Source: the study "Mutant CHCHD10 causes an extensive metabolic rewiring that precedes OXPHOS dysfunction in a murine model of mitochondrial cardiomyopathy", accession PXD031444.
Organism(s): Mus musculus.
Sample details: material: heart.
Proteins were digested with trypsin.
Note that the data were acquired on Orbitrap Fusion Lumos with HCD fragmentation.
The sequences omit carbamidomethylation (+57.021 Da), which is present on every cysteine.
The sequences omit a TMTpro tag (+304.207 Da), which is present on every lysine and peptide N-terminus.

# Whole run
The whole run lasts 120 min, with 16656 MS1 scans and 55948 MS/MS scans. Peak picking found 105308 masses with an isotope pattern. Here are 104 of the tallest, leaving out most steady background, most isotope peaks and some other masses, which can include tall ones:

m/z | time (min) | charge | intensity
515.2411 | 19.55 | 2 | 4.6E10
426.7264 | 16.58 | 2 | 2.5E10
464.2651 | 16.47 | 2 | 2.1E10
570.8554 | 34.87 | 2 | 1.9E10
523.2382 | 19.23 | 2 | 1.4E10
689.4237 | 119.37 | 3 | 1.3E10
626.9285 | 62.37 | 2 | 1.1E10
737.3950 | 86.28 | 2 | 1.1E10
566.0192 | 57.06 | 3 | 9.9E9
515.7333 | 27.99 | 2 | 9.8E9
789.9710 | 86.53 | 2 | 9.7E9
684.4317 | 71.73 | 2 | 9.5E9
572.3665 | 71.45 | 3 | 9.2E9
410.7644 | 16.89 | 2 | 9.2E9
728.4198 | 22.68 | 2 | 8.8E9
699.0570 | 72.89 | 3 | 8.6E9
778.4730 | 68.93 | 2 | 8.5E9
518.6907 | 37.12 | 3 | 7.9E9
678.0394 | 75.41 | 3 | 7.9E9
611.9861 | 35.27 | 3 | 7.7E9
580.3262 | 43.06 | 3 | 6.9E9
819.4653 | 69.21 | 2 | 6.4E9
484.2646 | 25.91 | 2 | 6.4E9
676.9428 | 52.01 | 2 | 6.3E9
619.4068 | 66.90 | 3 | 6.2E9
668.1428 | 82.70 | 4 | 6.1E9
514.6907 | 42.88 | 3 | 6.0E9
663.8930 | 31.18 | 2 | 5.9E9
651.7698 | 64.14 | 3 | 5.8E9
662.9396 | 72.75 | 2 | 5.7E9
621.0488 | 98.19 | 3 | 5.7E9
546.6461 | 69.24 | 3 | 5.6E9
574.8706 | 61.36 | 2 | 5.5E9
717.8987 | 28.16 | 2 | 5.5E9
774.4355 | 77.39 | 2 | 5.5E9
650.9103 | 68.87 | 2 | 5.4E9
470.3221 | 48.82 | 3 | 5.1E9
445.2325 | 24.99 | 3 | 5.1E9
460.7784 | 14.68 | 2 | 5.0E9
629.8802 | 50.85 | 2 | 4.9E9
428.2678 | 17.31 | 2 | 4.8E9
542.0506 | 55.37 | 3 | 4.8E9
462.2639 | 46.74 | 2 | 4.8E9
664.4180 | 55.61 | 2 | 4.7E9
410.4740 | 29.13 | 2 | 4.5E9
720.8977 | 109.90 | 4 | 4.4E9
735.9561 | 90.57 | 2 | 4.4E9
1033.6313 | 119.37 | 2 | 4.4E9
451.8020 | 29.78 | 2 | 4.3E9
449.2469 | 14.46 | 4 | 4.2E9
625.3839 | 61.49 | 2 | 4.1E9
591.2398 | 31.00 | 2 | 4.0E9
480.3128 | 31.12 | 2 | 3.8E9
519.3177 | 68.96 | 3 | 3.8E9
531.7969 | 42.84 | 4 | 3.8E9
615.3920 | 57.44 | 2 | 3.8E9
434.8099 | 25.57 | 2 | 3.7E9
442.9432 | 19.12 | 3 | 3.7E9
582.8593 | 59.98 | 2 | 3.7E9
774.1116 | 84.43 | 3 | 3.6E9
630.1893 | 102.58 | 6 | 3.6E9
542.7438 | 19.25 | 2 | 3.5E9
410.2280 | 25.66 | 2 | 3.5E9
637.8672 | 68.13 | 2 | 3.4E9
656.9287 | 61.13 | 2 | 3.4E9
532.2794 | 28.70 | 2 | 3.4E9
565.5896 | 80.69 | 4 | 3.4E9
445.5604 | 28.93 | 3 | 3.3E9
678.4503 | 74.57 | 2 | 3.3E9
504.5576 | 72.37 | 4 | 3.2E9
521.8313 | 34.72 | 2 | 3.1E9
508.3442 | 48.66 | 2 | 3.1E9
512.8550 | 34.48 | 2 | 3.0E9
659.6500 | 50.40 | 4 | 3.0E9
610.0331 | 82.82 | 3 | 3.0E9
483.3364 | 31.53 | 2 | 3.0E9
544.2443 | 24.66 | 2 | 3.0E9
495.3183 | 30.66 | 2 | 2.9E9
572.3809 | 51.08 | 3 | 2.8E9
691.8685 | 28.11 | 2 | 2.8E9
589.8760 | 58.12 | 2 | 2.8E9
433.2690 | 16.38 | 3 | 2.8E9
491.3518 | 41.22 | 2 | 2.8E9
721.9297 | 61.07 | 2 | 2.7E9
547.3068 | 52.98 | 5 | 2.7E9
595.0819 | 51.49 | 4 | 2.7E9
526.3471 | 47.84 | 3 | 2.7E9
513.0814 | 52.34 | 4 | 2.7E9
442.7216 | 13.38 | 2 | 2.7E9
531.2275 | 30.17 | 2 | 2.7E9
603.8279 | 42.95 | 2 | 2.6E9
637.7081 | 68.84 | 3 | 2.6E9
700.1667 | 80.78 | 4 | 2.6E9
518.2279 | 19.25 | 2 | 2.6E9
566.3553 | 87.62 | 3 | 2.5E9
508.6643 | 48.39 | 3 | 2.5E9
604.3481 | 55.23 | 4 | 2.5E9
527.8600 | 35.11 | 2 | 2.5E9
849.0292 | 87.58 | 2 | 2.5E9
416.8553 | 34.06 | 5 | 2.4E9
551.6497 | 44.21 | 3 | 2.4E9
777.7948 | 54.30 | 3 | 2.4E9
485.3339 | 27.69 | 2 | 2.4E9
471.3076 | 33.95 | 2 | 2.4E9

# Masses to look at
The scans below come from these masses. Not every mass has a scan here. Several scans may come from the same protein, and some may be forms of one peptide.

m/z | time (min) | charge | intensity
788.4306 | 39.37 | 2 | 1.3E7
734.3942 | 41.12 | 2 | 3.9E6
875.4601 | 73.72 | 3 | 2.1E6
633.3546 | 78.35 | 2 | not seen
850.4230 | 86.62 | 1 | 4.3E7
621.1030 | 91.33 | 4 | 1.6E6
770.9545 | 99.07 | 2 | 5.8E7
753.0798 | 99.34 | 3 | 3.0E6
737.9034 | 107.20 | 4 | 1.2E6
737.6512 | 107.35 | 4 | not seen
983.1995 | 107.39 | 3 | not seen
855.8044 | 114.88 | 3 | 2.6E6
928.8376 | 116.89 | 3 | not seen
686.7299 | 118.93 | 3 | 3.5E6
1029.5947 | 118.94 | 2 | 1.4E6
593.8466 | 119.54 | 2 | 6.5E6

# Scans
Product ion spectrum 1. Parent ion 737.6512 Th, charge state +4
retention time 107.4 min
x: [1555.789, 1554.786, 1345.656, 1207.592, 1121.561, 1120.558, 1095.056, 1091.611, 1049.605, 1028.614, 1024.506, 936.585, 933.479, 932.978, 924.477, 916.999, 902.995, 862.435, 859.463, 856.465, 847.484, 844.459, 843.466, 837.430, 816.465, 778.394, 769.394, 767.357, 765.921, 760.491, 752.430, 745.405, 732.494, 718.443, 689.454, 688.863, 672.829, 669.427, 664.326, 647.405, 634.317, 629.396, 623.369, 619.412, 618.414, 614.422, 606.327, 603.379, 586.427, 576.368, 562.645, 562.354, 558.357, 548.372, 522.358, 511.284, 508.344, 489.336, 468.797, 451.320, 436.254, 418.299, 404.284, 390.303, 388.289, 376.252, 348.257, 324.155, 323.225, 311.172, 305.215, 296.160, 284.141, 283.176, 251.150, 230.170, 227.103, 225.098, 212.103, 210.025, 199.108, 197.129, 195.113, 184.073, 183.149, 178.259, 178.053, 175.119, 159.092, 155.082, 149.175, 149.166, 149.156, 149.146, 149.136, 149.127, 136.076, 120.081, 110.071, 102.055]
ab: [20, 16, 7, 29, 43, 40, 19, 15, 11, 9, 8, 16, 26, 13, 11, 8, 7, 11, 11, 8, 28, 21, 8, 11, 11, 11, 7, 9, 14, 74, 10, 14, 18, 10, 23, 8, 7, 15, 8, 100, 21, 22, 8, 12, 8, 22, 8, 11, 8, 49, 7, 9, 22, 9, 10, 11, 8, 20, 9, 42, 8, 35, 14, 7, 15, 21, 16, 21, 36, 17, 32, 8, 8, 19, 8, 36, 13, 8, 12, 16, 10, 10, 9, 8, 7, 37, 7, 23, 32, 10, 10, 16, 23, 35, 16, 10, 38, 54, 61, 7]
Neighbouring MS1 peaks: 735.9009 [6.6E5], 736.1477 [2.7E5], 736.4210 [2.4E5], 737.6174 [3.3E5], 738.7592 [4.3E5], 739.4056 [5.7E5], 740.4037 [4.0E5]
What it could be: {"ALSALPPEPGGVPLHSPWTFWLDR": "99%"}
From: Eukaryotic translation initiation factor 4E type 3 (Eif4e3, Q9DBB5)
Peak annotations:
  647.405 b4
  760.491 b5
  110.071 immonium H
  120.081 immonium F
  576.368 b3
  1121.561 y8 isotope
  1120.558 y8
  305.215 whole tag
  159.092 immonium W
  1207.592 y9
  933.479 y16^2 isotope
  175.119 y1
  629.396 b4-18
  558.357 b3-18
  376.252 b1
  324.155 int(PPE)
  1555.789 y12 isotope
  489.336 b2
  732.494 a5
  311.172 int(PGGV)
  1554.786 y12
  348.257 a1
  936.585 b7-18
  932.978 y16^2
  212.103 int(PGG)
  619.412 a4
  837.430 y6
  548.372 a3
  672.829 y10^2
  102.055 immonium E

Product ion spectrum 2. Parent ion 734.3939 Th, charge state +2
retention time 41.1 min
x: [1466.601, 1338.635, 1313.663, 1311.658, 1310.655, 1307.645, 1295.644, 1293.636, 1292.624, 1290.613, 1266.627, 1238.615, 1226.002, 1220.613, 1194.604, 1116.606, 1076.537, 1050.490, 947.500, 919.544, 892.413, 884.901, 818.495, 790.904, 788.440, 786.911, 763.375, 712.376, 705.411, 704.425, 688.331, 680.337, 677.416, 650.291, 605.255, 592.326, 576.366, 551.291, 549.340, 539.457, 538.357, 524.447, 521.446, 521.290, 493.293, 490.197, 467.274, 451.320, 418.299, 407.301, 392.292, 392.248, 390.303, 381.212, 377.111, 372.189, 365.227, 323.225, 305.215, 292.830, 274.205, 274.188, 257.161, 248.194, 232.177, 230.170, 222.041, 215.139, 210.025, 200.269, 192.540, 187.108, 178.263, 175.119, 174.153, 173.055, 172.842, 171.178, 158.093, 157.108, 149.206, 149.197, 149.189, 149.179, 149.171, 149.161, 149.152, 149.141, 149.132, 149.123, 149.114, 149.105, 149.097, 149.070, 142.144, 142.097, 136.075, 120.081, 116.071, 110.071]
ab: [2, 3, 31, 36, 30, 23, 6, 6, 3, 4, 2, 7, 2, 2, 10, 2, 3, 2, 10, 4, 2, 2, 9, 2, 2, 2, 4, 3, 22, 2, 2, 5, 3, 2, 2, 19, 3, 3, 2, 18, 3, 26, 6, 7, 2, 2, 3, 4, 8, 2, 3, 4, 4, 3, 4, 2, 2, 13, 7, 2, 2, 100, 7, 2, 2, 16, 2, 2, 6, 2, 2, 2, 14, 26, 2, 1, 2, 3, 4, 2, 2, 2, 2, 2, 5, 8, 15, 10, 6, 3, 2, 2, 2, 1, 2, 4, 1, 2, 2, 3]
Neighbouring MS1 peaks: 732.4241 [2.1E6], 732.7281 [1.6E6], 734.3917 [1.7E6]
What it could be: {"SEAILTCDVR": "99%"}
From: Nectin-2 (Nectin2, P32507)
Peak annotations:
  274.188 y2
  175.119 y1
  705.411 b4
  592.326 b3
  1194.604 b8
  947.500 y8
  818.495 b5
  257.161 y2-17
  521.290 b2
  305.215 whole tag
  377.111 int(TCD)
  392.248 b1
  763.375 y6
  158.093 y1-17
  919.544 b6
  1076.537 y9
  677.416 a4
  650.291 y5
  372.189 y3-17
  490.197 int(LTCD)
  157.108 y1-18
  493.293 a2

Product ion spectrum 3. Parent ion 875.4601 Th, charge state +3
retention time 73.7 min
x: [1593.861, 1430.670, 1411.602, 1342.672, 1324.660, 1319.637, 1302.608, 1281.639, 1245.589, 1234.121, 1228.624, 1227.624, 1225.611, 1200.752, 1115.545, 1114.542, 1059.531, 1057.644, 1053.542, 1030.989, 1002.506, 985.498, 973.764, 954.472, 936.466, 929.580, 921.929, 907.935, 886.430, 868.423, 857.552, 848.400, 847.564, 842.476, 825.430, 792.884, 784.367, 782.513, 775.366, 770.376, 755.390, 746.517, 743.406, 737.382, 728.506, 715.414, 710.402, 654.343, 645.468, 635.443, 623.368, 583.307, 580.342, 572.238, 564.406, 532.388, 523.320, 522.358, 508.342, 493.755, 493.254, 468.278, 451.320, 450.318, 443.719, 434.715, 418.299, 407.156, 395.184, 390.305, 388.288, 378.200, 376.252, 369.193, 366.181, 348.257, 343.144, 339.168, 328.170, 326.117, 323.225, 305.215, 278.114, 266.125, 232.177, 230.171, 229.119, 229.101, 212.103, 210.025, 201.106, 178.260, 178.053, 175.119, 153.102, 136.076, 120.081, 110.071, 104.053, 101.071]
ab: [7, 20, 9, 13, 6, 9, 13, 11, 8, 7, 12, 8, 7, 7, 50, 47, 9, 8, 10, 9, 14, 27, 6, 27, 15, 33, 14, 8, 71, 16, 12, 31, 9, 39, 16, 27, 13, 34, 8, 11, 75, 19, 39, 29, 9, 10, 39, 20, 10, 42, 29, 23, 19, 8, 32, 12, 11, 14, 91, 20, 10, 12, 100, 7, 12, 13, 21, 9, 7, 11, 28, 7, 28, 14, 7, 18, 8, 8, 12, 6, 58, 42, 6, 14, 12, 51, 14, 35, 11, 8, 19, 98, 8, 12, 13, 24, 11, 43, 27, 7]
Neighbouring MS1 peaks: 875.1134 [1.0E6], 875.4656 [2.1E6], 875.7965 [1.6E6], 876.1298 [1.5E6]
What it could be: {"AFGYVCGGEGQHQFFAIK": "99%"}
From: Disabled homolog 2 (Dab2, P98078)
Peak annotations:
  451.320 y1
  110.071 immonium H
  635.443 y3
  305.215 whole tag
  842.476 b5
  743.406 b4
  782.513 y4
  929.580 y5
  564.406 y2
  848.400 b13^2
  376.252 b1
  136.076 immonium Y
  1430.670 b11
  580.342 b3
  348.257 a1
  921.929 b14^2
  1002.506 b6
  1302.608 b10
  784.367 b12^2
  120.081 immonium F
  523.320 b2
  715.414 a4
  1030.989 b16^2
  1059.531 b7
  1245.589 b9
  1057.644 y6
  775.366 b12-18^2
  101.071 immonium Q
  366.181 int(FFA)
Probable second peptide in the scan: YDATMVEINPMVEDSDGK (3+, m/z 874.77): y2 508.342, b2 583.307, y3 623.368, b3 654.343, y4 710.402, b4 755.390, y5 825.430, b5 886.430, y6 954.472, b6 985.498, y7 1053.542, b7 1114.542, b8 1227.624, y9 1281.639

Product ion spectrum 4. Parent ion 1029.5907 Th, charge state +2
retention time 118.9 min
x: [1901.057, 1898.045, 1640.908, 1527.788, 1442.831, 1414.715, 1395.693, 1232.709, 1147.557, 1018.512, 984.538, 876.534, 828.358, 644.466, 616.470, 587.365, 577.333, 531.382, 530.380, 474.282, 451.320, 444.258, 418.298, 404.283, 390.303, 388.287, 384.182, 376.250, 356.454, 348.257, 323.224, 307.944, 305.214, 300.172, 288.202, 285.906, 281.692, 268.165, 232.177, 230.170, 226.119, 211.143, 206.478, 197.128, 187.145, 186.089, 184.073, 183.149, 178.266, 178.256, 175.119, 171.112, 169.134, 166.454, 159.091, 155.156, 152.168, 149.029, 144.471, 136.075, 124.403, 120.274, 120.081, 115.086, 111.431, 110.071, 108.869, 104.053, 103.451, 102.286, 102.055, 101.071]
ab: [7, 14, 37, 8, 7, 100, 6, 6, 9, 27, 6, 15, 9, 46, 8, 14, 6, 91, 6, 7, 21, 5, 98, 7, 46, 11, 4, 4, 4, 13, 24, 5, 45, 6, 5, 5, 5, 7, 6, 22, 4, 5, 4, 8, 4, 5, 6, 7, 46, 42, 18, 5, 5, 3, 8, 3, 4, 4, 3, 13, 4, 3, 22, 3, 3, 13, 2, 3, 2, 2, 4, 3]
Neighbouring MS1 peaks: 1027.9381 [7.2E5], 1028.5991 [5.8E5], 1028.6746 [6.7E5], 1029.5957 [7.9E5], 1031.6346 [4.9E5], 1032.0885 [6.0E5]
What it could be: {"LLIPVAEGMNEIWLR": "99%"}
From: Fermitin family homolog 2 (Fermt2, Q8CIB5)
Peak annotations:
  1414.715 y12
  418.298 b1
  531.382 b2
  644.466 b3
  390.303 a1
  305.214 whole tag
  1018.512 y8
  175.119 y1
  587.365 y4
  1147.557 y9
  1527.788 y13
  616.470 a3
  159.091 immonium W
  197.128 int(PV)
  268.165 int(PVA)
  183.149 int(IP-28)
  474.282 y3
  300.172 int(IW)
  171.112 int(VA)
  288.202 y2
  169.134 int(PV-28)
  211.143 int(IP)
  102.055 immonium E
  104.053 immonium M

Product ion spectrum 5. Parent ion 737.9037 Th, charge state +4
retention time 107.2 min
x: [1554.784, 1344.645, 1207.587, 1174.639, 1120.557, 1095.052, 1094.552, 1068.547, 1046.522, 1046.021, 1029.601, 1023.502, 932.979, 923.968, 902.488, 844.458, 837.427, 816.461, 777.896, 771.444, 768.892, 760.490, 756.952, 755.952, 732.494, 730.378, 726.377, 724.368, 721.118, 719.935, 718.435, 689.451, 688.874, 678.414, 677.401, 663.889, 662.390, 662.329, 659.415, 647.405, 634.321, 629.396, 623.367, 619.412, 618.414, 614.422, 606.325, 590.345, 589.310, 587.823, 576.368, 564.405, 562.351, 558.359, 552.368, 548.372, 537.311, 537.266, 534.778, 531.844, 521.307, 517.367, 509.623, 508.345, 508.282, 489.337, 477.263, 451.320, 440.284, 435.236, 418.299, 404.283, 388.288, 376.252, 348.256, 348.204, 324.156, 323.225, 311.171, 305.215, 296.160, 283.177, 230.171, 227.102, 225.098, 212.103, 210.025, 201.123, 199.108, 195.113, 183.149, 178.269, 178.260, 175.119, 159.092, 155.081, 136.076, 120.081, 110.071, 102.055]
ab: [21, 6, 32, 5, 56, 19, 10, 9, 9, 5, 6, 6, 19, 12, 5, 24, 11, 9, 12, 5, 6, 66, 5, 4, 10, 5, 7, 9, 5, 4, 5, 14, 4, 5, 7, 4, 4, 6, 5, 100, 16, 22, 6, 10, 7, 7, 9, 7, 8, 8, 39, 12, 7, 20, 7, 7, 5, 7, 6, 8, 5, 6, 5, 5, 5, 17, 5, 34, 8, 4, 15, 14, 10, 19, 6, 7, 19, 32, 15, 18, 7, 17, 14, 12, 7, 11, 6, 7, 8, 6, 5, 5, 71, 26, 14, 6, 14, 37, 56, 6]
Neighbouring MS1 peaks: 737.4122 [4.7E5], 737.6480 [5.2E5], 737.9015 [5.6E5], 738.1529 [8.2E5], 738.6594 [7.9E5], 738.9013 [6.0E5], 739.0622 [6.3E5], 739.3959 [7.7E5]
What it could be: {"ALSALPPEPGGVPLHSPWTFWLDR as its M+1 isotope": "99%"}
From: Eukaryotic translation initiation factor 4E type 3 (Eif4e3, Q9DBB5)
Peak annotations:
  647.405 b4
  760.490 b5
  1120.557 y8
  110.071 immonium H
  576.368 b3
  120.081 immonium F
  1207.587 y9
  175.119 y1
  629.396 b4-18
  1554.784 y12
  558.359 b3-18
  376.252 b1
  932.979 y16^2
  324.156 int(PPE)
  1095.052 y19^2 isotope
  305.215 whole tag
  489.337 b2
  311.171 int(PGGV)
  159.092 immonium W
  227.102 int(PE)
  923.968 y16-18^2
  777.896 y12^2
  837.427 y6
  212.103 int(PGG)
  732.494 a5
  1094.552 y19^2
  619.412 a4
  1046.522 y18^2 isotope
  589.310 y4
  199.108 int(PE-28)
  548.372 a3
  537.266 int(PEPGGV)
  225.098 int(HS)
  201.123 int(LS)
  348.204 int(PLH)
  102.055 immonium E
  768.892 y12-18^2
  1344.645 y10
  195.113 int(PP)
  155.081 int(PG)
  348.256 a1
  1023.502 y7
  1046.021 y18^2
  521.307 int(PGGVPL)
  435.236 int(PLHS)

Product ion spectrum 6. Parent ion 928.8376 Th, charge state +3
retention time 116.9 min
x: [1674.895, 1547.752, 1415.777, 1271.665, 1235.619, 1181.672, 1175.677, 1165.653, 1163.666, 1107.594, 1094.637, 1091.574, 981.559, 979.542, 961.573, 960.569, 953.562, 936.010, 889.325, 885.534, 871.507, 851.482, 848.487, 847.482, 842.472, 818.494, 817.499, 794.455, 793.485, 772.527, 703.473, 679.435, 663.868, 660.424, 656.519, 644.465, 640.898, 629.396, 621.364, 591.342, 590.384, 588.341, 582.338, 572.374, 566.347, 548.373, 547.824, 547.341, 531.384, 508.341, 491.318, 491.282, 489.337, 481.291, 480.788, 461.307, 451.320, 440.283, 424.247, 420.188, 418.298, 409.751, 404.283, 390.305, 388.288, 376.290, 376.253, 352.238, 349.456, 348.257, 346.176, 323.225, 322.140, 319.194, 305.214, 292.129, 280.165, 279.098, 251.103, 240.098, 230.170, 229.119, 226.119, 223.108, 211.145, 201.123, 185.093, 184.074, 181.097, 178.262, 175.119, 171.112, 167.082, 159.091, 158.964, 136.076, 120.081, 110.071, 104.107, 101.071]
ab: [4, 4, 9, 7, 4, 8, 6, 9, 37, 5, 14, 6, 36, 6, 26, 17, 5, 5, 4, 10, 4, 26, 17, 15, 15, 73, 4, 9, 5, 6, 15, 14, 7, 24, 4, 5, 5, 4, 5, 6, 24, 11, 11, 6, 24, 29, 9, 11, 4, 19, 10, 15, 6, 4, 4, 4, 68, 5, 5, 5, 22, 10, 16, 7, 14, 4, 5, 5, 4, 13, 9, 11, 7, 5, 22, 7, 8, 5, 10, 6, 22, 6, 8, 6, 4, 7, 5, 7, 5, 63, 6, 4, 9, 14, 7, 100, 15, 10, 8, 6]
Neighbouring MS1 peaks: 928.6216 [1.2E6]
What it could be: {"VSVLDYLSYAVYQQGDLDK": "99%"}
From: Prolyl 4-hydroxylase subunit alpha-1 (P4ha1, Q60715)
Peak annotations:
  136.076 immonium Y
  818.494 b5
  451.320 y1
  1163.666 b8-18
  981.559 b6
  851.482 y5
  590.384 b3
  566.347 y2
  305.214 whole tag
  404.283 b1
  703.473 b4
  679.435 y3
  1094.637 b7
  491.318 b2
  794.455 y4
  1415.777 b10
  1181.672 b8
  322.140 int(SYA)
  979.542 y6
  101.071 immonium Q
  572.374 b3-18
  953.562 a6
  1107.594 y7
  420.188 int(YQQ)
  376.290 a1

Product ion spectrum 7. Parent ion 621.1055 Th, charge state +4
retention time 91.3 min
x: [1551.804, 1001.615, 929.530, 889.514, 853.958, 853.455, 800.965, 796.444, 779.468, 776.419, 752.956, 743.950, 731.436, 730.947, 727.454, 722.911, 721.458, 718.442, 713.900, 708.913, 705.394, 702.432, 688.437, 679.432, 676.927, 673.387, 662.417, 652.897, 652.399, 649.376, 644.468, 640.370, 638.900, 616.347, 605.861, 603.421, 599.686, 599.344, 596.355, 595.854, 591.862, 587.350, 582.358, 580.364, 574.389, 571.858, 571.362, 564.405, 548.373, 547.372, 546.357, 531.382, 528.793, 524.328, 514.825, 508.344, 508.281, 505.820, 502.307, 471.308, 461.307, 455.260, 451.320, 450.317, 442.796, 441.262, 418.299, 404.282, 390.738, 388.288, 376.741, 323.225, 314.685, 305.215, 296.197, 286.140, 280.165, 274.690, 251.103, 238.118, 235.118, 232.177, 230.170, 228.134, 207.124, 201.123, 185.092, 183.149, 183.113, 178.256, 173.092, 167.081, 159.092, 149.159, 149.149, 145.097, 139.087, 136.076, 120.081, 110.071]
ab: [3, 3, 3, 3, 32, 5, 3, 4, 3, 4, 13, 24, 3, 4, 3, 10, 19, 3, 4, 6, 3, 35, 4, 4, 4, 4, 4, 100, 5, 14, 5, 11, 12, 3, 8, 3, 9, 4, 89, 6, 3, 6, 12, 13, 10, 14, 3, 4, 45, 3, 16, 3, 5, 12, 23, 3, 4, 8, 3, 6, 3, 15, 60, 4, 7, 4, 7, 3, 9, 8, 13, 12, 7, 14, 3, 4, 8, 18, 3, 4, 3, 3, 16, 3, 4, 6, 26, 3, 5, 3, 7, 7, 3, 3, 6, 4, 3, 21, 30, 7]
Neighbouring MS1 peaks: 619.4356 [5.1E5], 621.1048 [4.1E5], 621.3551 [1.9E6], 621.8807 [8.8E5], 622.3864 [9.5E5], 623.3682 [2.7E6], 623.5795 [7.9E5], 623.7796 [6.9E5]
What it could be: {"FKYYSFFDLNPK": "99%"}
From: Fermitin family homolog 2 (Fermt2, Q8CIB5)
Peak annotations:
  451.320 y1
  548.373 y2
  853.958 b8^2
  120.081 immonium F
  136.076 immonium Y
  274.690 y2^2
  649.376 b5^2
  305.215 whole tag
  524.328 b3^2
  640.370 b5-18^2
  722.911 b6^2
  605.861 b4^2
  442.796 b2^2
  662.417 y3
  796.444 b7^2
  713.900 b6-18^2
Probable second peptide in the scan: VGIFPISYVEK (3+, m/z 620.71): b2 461.307, b3 574.389, y2 580.364, y3 679.432, b4 721.458, y5 929.530

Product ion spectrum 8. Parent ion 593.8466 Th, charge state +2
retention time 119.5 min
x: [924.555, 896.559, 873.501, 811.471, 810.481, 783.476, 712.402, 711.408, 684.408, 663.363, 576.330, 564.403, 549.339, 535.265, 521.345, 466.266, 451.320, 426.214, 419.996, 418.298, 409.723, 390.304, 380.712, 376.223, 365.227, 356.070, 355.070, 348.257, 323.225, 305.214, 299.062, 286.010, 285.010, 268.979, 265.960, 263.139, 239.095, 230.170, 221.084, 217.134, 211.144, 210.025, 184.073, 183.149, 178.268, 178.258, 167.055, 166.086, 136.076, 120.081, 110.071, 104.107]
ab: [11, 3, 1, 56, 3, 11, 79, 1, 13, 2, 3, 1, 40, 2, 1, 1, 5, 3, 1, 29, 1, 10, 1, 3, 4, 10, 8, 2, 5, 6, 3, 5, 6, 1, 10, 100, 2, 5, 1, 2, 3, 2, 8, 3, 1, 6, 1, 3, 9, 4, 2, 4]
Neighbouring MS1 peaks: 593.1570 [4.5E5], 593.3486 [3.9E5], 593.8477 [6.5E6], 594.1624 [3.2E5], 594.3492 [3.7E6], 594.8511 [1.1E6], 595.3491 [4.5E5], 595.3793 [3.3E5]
What it could be: {"IMYVLPF": "98%"}
From: Phosphoenolpyruvate carboxykinase [GTP], mitochondrial (Pck2, Q8BH04)
Peak annotations:
  263.139 y2
  712.402 b3
  811.471 b4
  549.339 b2
  418.298 b1
  684.408 a3
  783.476 a4
  924.555 b5
  390.304 a1
  136.076 immonium Y
  305.214 whole tag
  120.081 immonium F
  211.144 int(LP)
  376.223 y3
  183.149 int(LP-28)
  166.086 y1
  896.559 a5
  521.345 a2

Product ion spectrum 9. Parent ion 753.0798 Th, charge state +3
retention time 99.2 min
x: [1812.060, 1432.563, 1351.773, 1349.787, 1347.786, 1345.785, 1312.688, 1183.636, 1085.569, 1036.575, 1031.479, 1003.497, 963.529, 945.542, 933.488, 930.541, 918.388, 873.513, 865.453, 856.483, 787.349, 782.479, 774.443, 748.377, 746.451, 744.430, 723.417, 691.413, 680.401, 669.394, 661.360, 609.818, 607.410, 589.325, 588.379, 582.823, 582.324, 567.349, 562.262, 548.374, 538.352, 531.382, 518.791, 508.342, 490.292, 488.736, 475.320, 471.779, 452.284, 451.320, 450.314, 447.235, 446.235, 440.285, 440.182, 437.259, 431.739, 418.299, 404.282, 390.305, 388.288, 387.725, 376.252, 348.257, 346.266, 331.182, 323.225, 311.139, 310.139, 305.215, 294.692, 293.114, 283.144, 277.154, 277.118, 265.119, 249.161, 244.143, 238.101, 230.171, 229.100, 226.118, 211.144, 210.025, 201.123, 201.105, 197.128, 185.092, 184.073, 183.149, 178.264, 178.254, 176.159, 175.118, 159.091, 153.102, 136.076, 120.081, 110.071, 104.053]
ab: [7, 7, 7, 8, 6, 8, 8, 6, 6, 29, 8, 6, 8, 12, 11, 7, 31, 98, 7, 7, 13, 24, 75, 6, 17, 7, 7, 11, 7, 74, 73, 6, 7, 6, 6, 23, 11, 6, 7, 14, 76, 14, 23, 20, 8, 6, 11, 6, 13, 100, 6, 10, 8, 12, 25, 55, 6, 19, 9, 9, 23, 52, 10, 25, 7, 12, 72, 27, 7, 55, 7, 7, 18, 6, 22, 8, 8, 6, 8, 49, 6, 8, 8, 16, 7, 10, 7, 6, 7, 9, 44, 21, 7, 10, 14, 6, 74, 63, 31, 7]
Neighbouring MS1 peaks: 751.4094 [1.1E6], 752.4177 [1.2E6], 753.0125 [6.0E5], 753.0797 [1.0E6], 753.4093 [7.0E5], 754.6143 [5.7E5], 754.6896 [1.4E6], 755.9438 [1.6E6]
What it could be: {"ANGNLVYFEYIMSK": "99%"}
From: Prolyl 4-hydroxylase subunit alpha-1 (P4ha1, Q60715)
Peak annotations:
  451.320 y1
  873.513 b6
  538.352 y2
  774.443 b5
  136.076 immonium Y
  669.394 y3
  661.360 b4
  120.081 immonium F
  305.215 whole tag
  1036.575 b7
  311.139 int(YF)
  440.182 int(YFE)
  348.257 a1
  782.479 y4
  277.118 int(FE)
  283.144 int(YF-28)
  746.451 a5
  945.542 y5
  376.252 b1
  249.161 int(YI-28)
  490.292 b2
  265.119 int(EY-28)
  1312.688 b9
  293.114 int(EY)
  856.483 b6-17
  104.053 immonium M
  1183.636 b8
  277.154 int(YI)

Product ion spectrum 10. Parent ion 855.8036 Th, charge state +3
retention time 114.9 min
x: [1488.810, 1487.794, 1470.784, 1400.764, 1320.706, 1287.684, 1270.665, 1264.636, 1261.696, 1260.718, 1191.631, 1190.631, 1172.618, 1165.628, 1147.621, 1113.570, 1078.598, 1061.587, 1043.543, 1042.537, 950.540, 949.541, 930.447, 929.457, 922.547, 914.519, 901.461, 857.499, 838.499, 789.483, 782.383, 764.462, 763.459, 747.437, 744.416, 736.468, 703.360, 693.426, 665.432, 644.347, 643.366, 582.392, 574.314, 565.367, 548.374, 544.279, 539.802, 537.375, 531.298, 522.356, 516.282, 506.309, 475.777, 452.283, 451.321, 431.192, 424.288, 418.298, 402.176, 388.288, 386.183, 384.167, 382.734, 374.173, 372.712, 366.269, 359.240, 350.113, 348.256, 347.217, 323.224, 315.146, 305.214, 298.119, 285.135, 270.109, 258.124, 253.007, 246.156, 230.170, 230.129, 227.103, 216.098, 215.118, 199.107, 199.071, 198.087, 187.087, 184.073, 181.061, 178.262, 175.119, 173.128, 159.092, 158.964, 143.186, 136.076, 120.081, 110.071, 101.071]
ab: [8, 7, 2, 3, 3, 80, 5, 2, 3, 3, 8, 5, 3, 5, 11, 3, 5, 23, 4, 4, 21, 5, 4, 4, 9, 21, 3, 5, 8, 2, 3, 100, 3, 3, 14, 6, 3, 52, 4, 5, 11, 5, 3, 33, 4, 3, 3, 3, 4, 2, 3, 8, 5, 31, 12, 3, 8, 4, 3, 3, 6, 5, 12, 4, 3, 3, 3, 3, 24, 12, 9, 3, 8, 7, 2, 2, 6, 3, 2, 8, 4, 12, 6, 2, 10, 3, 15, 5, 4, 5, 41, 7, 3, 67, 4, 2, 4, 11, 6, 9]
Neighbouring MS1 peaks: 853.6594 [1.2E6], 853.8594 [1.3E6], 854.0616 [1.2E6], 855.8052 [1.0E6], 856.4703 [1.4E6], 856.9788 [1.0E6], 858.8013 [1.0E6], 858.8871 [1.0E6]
What it could be: {"FIQAWQSLPEFGITHFIAR": "99%"}
From: Fermitin family homolog 2 (Fermt2, Q8CIB5)
Peak annotations:
  764.462 b4
  1287.684 y11
  159.092 immonium W
  693.426 b3
  565.367 b2
  452.283 b1
  1061.587 y9
  914.519 y8
  950.540 b5
  198.087 int(QS-18)
  744.416 y6
  227.103 int(PE)
  643.366 y5
  120.081 immonium F
  1147.621 b7-18
  199.107 int(PE-28)
  922.547 a5
  101.071 immonium Q
  506.309 y4
  305.214 whole tag
  1488.810 y13 isotope
  424.288 a1
  1487.794 y13
  175.119 y1
  258.124 int(AW)
  216.098 int(QS)
  736.468 a4
  386.183 int(QAW)
  110.071 immonium H
  384.167 int(WQS-18)
  1165.628 b7
  1190.631 y10
  857.499 y7
  1078.598 b6
  644.347 y11^2
  1270.665 y11-17
  665.432 a3
  374.173 int(PEF)
  230.129 int(AW-28)
  531.298 y9^2
  537.375 a2
  315.146 int(WQ)
  431.192 int(PEFG)
  1400.764 y12
  402.176 int(WQS)
  372.712 y6^2
  359.240 y3
  544.279 int(PEFGI)
  747.437 b4-17
  1172.618 y10-18
  1261.696 b8-17
  246.156 y2
  1470.784 y13-17
  285.135 int(HF)

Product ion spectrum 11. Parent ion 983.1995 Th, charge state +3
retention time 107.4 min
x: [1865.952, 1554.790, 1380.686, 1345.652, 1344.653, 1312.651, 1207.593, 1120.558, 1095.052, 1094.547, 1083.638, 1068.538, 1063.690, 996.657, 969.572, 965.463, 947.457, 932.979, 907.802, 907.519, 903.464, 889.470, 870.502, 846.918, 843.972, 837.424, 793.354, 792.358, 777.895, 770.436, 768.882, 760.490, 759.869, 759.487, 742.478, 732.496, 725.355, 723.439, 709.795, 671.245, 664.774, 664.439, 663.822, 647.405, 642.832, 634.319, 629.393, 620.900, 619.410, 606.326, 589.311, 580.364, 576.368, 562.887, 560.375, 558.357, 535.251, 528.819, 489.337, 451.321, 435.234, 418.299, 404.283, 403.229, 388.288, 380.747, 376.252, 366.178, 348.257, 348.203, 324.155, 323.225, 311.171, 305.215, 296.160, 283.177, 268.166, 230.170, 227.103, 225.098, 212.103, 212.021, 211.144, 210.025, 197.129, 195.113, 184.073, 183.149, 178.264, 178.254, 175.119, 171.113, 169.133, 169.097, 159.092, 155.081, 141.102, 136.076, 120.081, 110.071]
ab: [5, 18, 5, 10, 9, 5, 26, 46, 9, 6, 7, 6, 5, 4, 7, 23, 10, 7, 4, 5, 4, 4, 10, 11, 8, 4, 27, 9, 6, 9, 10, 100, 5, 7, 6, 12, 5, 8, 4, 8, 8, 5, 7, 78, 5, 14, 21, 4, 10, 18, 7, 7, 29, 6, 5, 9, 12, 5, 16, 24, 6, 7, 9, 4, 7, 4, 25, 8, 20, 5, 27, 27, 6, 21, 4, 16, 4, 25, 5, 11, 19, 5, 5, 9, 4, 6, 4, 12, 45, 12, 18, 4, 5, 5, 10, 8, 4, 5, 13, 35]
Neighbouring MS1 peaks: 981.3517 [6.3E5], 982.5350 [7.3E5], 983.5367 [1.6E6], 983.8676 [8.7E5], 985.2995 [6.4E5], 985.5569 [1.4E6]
The same neutral mass as scan 1, in a different charge state and at about the same time. Shared peaks include that scan's b4, b5, y1, y6, y8, y9, y12 and y16^2.
What it could be: {"ALSALPPEPGGVPLHSPWTFWLDR": "99%"}
From: Eukaryotic translation initiation factor 4E type 3 (Eif4e3, Q9DBB5)
Peak annotations:
  760.490 b5
  647.405 b4
  1120.558 y8
  110.071 immonium H
  576.368 b3
  324.155 int(PPE)
  1207.593 y9
  376.252 b1
  305.215 whole tag
  629.393 b4-18
  348.257 a1
  212.103 int(PGG)
  175.119 y1
  1554.790 y12
  489.337 b2
  120.081 immonium F
  183.149 int(LP-28)
  732.496 a5
  535.251 int(PPEPGG)
  225.098 int(HS)
  159.092 immonium W
  619.410 a4
  1345.652 y10 isotope
  558.357 b3-18
  1344.653 y10
  1095.052 y19^2 isotope
  155.081 int(PG)
  932.979 y16^2
  663.822 y10-18^2
  1083.638 b8
  589.311 y4
  777.895 y12^2
  435.234 int(PLHS)
  311.171 int(PGGV)
  195.113 int(PP)
  1094.547 y19^2
  742.478 b5-18
  211.144 int(LP)
  227.103 int(PE)
  169.133 int(VP-28)
  348.203 int(PLH)
  197.129 int(VP)
  837.424 y6
  403.229 y3

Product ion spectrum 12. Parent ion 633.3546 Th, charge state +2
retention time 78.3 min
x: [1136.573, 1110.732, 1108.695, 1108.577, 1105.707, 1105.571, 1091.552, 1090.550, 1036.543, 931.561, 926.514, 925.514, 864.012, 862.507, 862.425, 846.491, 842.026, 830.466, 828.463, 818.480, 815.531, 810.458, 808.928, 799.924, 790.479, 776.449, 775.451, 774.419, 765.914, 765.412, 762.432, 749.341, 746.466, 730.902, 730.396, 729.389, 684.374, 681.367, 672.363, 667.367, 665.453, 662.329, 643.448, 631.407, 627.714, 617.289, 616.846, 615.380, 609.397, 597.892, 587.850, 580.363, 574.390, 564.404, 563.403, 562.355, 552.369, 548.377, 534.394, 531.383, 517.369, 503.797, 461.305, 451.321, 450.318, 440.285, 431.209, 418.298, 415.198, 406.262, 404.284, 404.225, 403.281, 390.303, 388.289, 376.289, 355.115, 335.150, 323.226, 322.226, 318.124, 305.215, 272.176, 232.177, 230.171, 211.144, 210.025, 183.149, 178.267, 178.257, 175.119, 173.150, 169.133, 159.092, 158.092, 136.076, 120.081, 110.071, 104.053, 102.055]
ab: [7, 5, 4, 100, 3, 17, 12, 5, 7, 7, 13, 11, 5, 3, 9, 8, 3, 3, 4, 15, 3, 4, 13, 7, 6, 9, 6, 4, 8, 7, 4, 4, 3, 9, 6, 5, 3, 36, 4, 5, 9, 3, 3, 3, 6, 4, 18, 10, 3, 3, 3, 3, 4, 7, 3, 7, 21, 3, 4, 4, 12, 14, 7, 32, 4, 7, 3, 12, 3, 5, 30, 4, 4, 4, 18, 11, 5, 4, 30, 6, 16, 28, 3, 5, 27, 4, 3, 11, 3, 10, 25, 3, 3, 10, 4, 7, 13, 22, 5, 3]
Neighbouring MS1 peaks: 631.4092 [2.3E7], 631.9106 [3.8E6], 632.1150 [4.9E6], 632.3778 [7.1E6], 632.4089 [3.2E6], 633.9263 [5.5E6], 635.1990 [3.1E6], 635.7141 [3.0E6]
What it could be: {"VLDWICR": "95%"}
From: Phosphoenolpyruvate carboxykinase [GTP], mitochondrial (Pck2, Q8BH04)
Peak annotations:
  404.284 b1
  305.215 whole tag
  175.119 y1
  318.124 y2-17
  818.480 b4
  517.369 b2
  376.289 a1
  159.092 immonium W
  862.425 y6
  931.561 b5
  790.479 a4
  617.289 y4-17
  335.150 y2
  158.092 y1-17
  749.341 y5
  431.209 y3-17

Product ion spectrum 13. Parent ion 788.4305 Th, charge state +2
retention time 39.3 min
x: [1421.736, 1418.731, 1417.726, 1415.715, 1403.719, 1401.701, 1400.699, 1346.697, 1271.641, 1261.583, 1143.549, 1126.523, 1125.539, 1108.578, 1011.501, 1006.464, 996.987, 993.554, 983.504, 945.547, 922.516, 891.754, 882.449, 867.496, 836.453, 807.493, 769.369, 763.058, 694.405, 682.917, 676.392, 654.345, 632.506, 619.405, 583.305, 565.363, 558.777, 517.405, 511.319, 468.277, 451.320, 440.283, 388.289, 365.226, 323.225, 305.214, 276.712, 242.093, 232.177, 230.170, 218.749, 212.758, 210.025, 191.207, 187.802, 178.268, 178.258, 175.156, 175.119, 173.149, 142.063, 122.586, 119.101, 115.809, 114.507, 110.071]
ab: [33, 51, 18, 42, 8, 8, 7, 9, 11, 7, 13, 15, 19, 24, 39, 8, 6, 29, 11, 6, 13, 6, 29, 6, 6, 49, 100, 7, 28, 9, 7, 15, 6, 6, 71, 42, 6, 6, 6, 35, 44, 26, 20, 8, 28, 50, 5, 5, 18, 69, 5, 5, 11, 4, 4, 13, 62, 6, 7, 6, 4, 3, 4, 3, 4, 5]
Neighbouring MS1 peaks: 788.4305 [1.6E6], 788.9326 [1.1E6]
What it could be: {"YDADLENK": "99%"}
From: Transgelin-3 (Tagln3, Q9R1Q8)
Peak annotations:
  769.369 b4
  583.305 b2
  305.214 whole tag
  807.493 y4
  451.320 y1
  565.363 y2
  1011.501 b6
  468.277 b1
  882.449 b5
  993.554 y6
  694.405 y3
  440.283 a1
  1108.578 y7
  1125.539 b7
  654.345 b3
  922.516 y5
  983.504 a6
  676.392 y3-18

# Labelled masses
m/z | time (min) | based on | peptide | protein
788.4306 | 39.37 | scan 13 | YDADLENK | Tagln3
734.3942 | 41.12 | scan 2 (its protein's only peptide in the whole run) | SEAILTCDVR | Nectin2 (rests on one peptide)
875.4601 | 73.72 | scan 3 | AFGYVCGGEGQHQFFAIK | Dab2
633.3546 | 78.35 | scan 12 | VLDWICR | Pck2
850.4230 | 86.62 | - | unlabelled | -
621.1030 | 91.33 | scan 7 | FKYYSFFDLNPK | Fermt2
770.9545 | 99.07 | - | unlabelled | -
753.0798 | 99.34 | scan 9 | ANGNLVYFEYIMSK | P4ha1
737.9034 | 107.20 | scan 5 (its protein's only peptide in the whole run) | ALSALPPEPGGVPLHSPWTFWLDR as its M+1 isotope | Eif4e3 (rests on one peptide)
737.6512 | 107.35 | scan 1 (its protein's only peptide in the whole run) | ALSALPPEPGGVPLHSPWTFWLDR | Eif4e3 (rests on one peptide)
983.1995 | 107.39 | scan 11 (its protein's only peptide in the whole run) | ALSALPPEPGGVPLHSPWTFWLDR | Eif4e3 (rests on one peptide)
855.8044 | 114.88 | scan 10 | FIQAWQSLPEFGITHFIAR | Fermt2
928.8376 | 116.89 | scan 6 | VSVLDYLSYAVYQQGDLDK | P4ha1
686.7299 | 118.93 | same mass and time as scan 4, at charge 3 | LLIPVAEGMNEIWLR | Fermt2
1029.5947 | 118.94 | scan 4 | LLIPVAEGMNEIWLR | Fermt2
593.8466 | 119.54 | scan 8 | IMYVLPF | Pck2

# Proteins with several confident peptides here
- Scans 4, 7 and 10: 3 peptides of Fermitin family homolog 2 (Fermt2, Q8CIB5). These scans cover residues 274-285, 443-457 and 558-576 of its 680 residues.
- Scans 6 and 9: 2 peptides of Prolyl 4-hydroxylase subunit alpha-1 (P4ha1, Q60715). These scans cover residues 205-223 and 241-254 of its 534 residues.
- Scans 8 and 12: 2 peptides of Phosphoenolpyruvate carboxykinase [GTP], mitochondrial (Pck2, Q8BH04). These scans cover residues 156-162 and 554-560 of its 640 residues.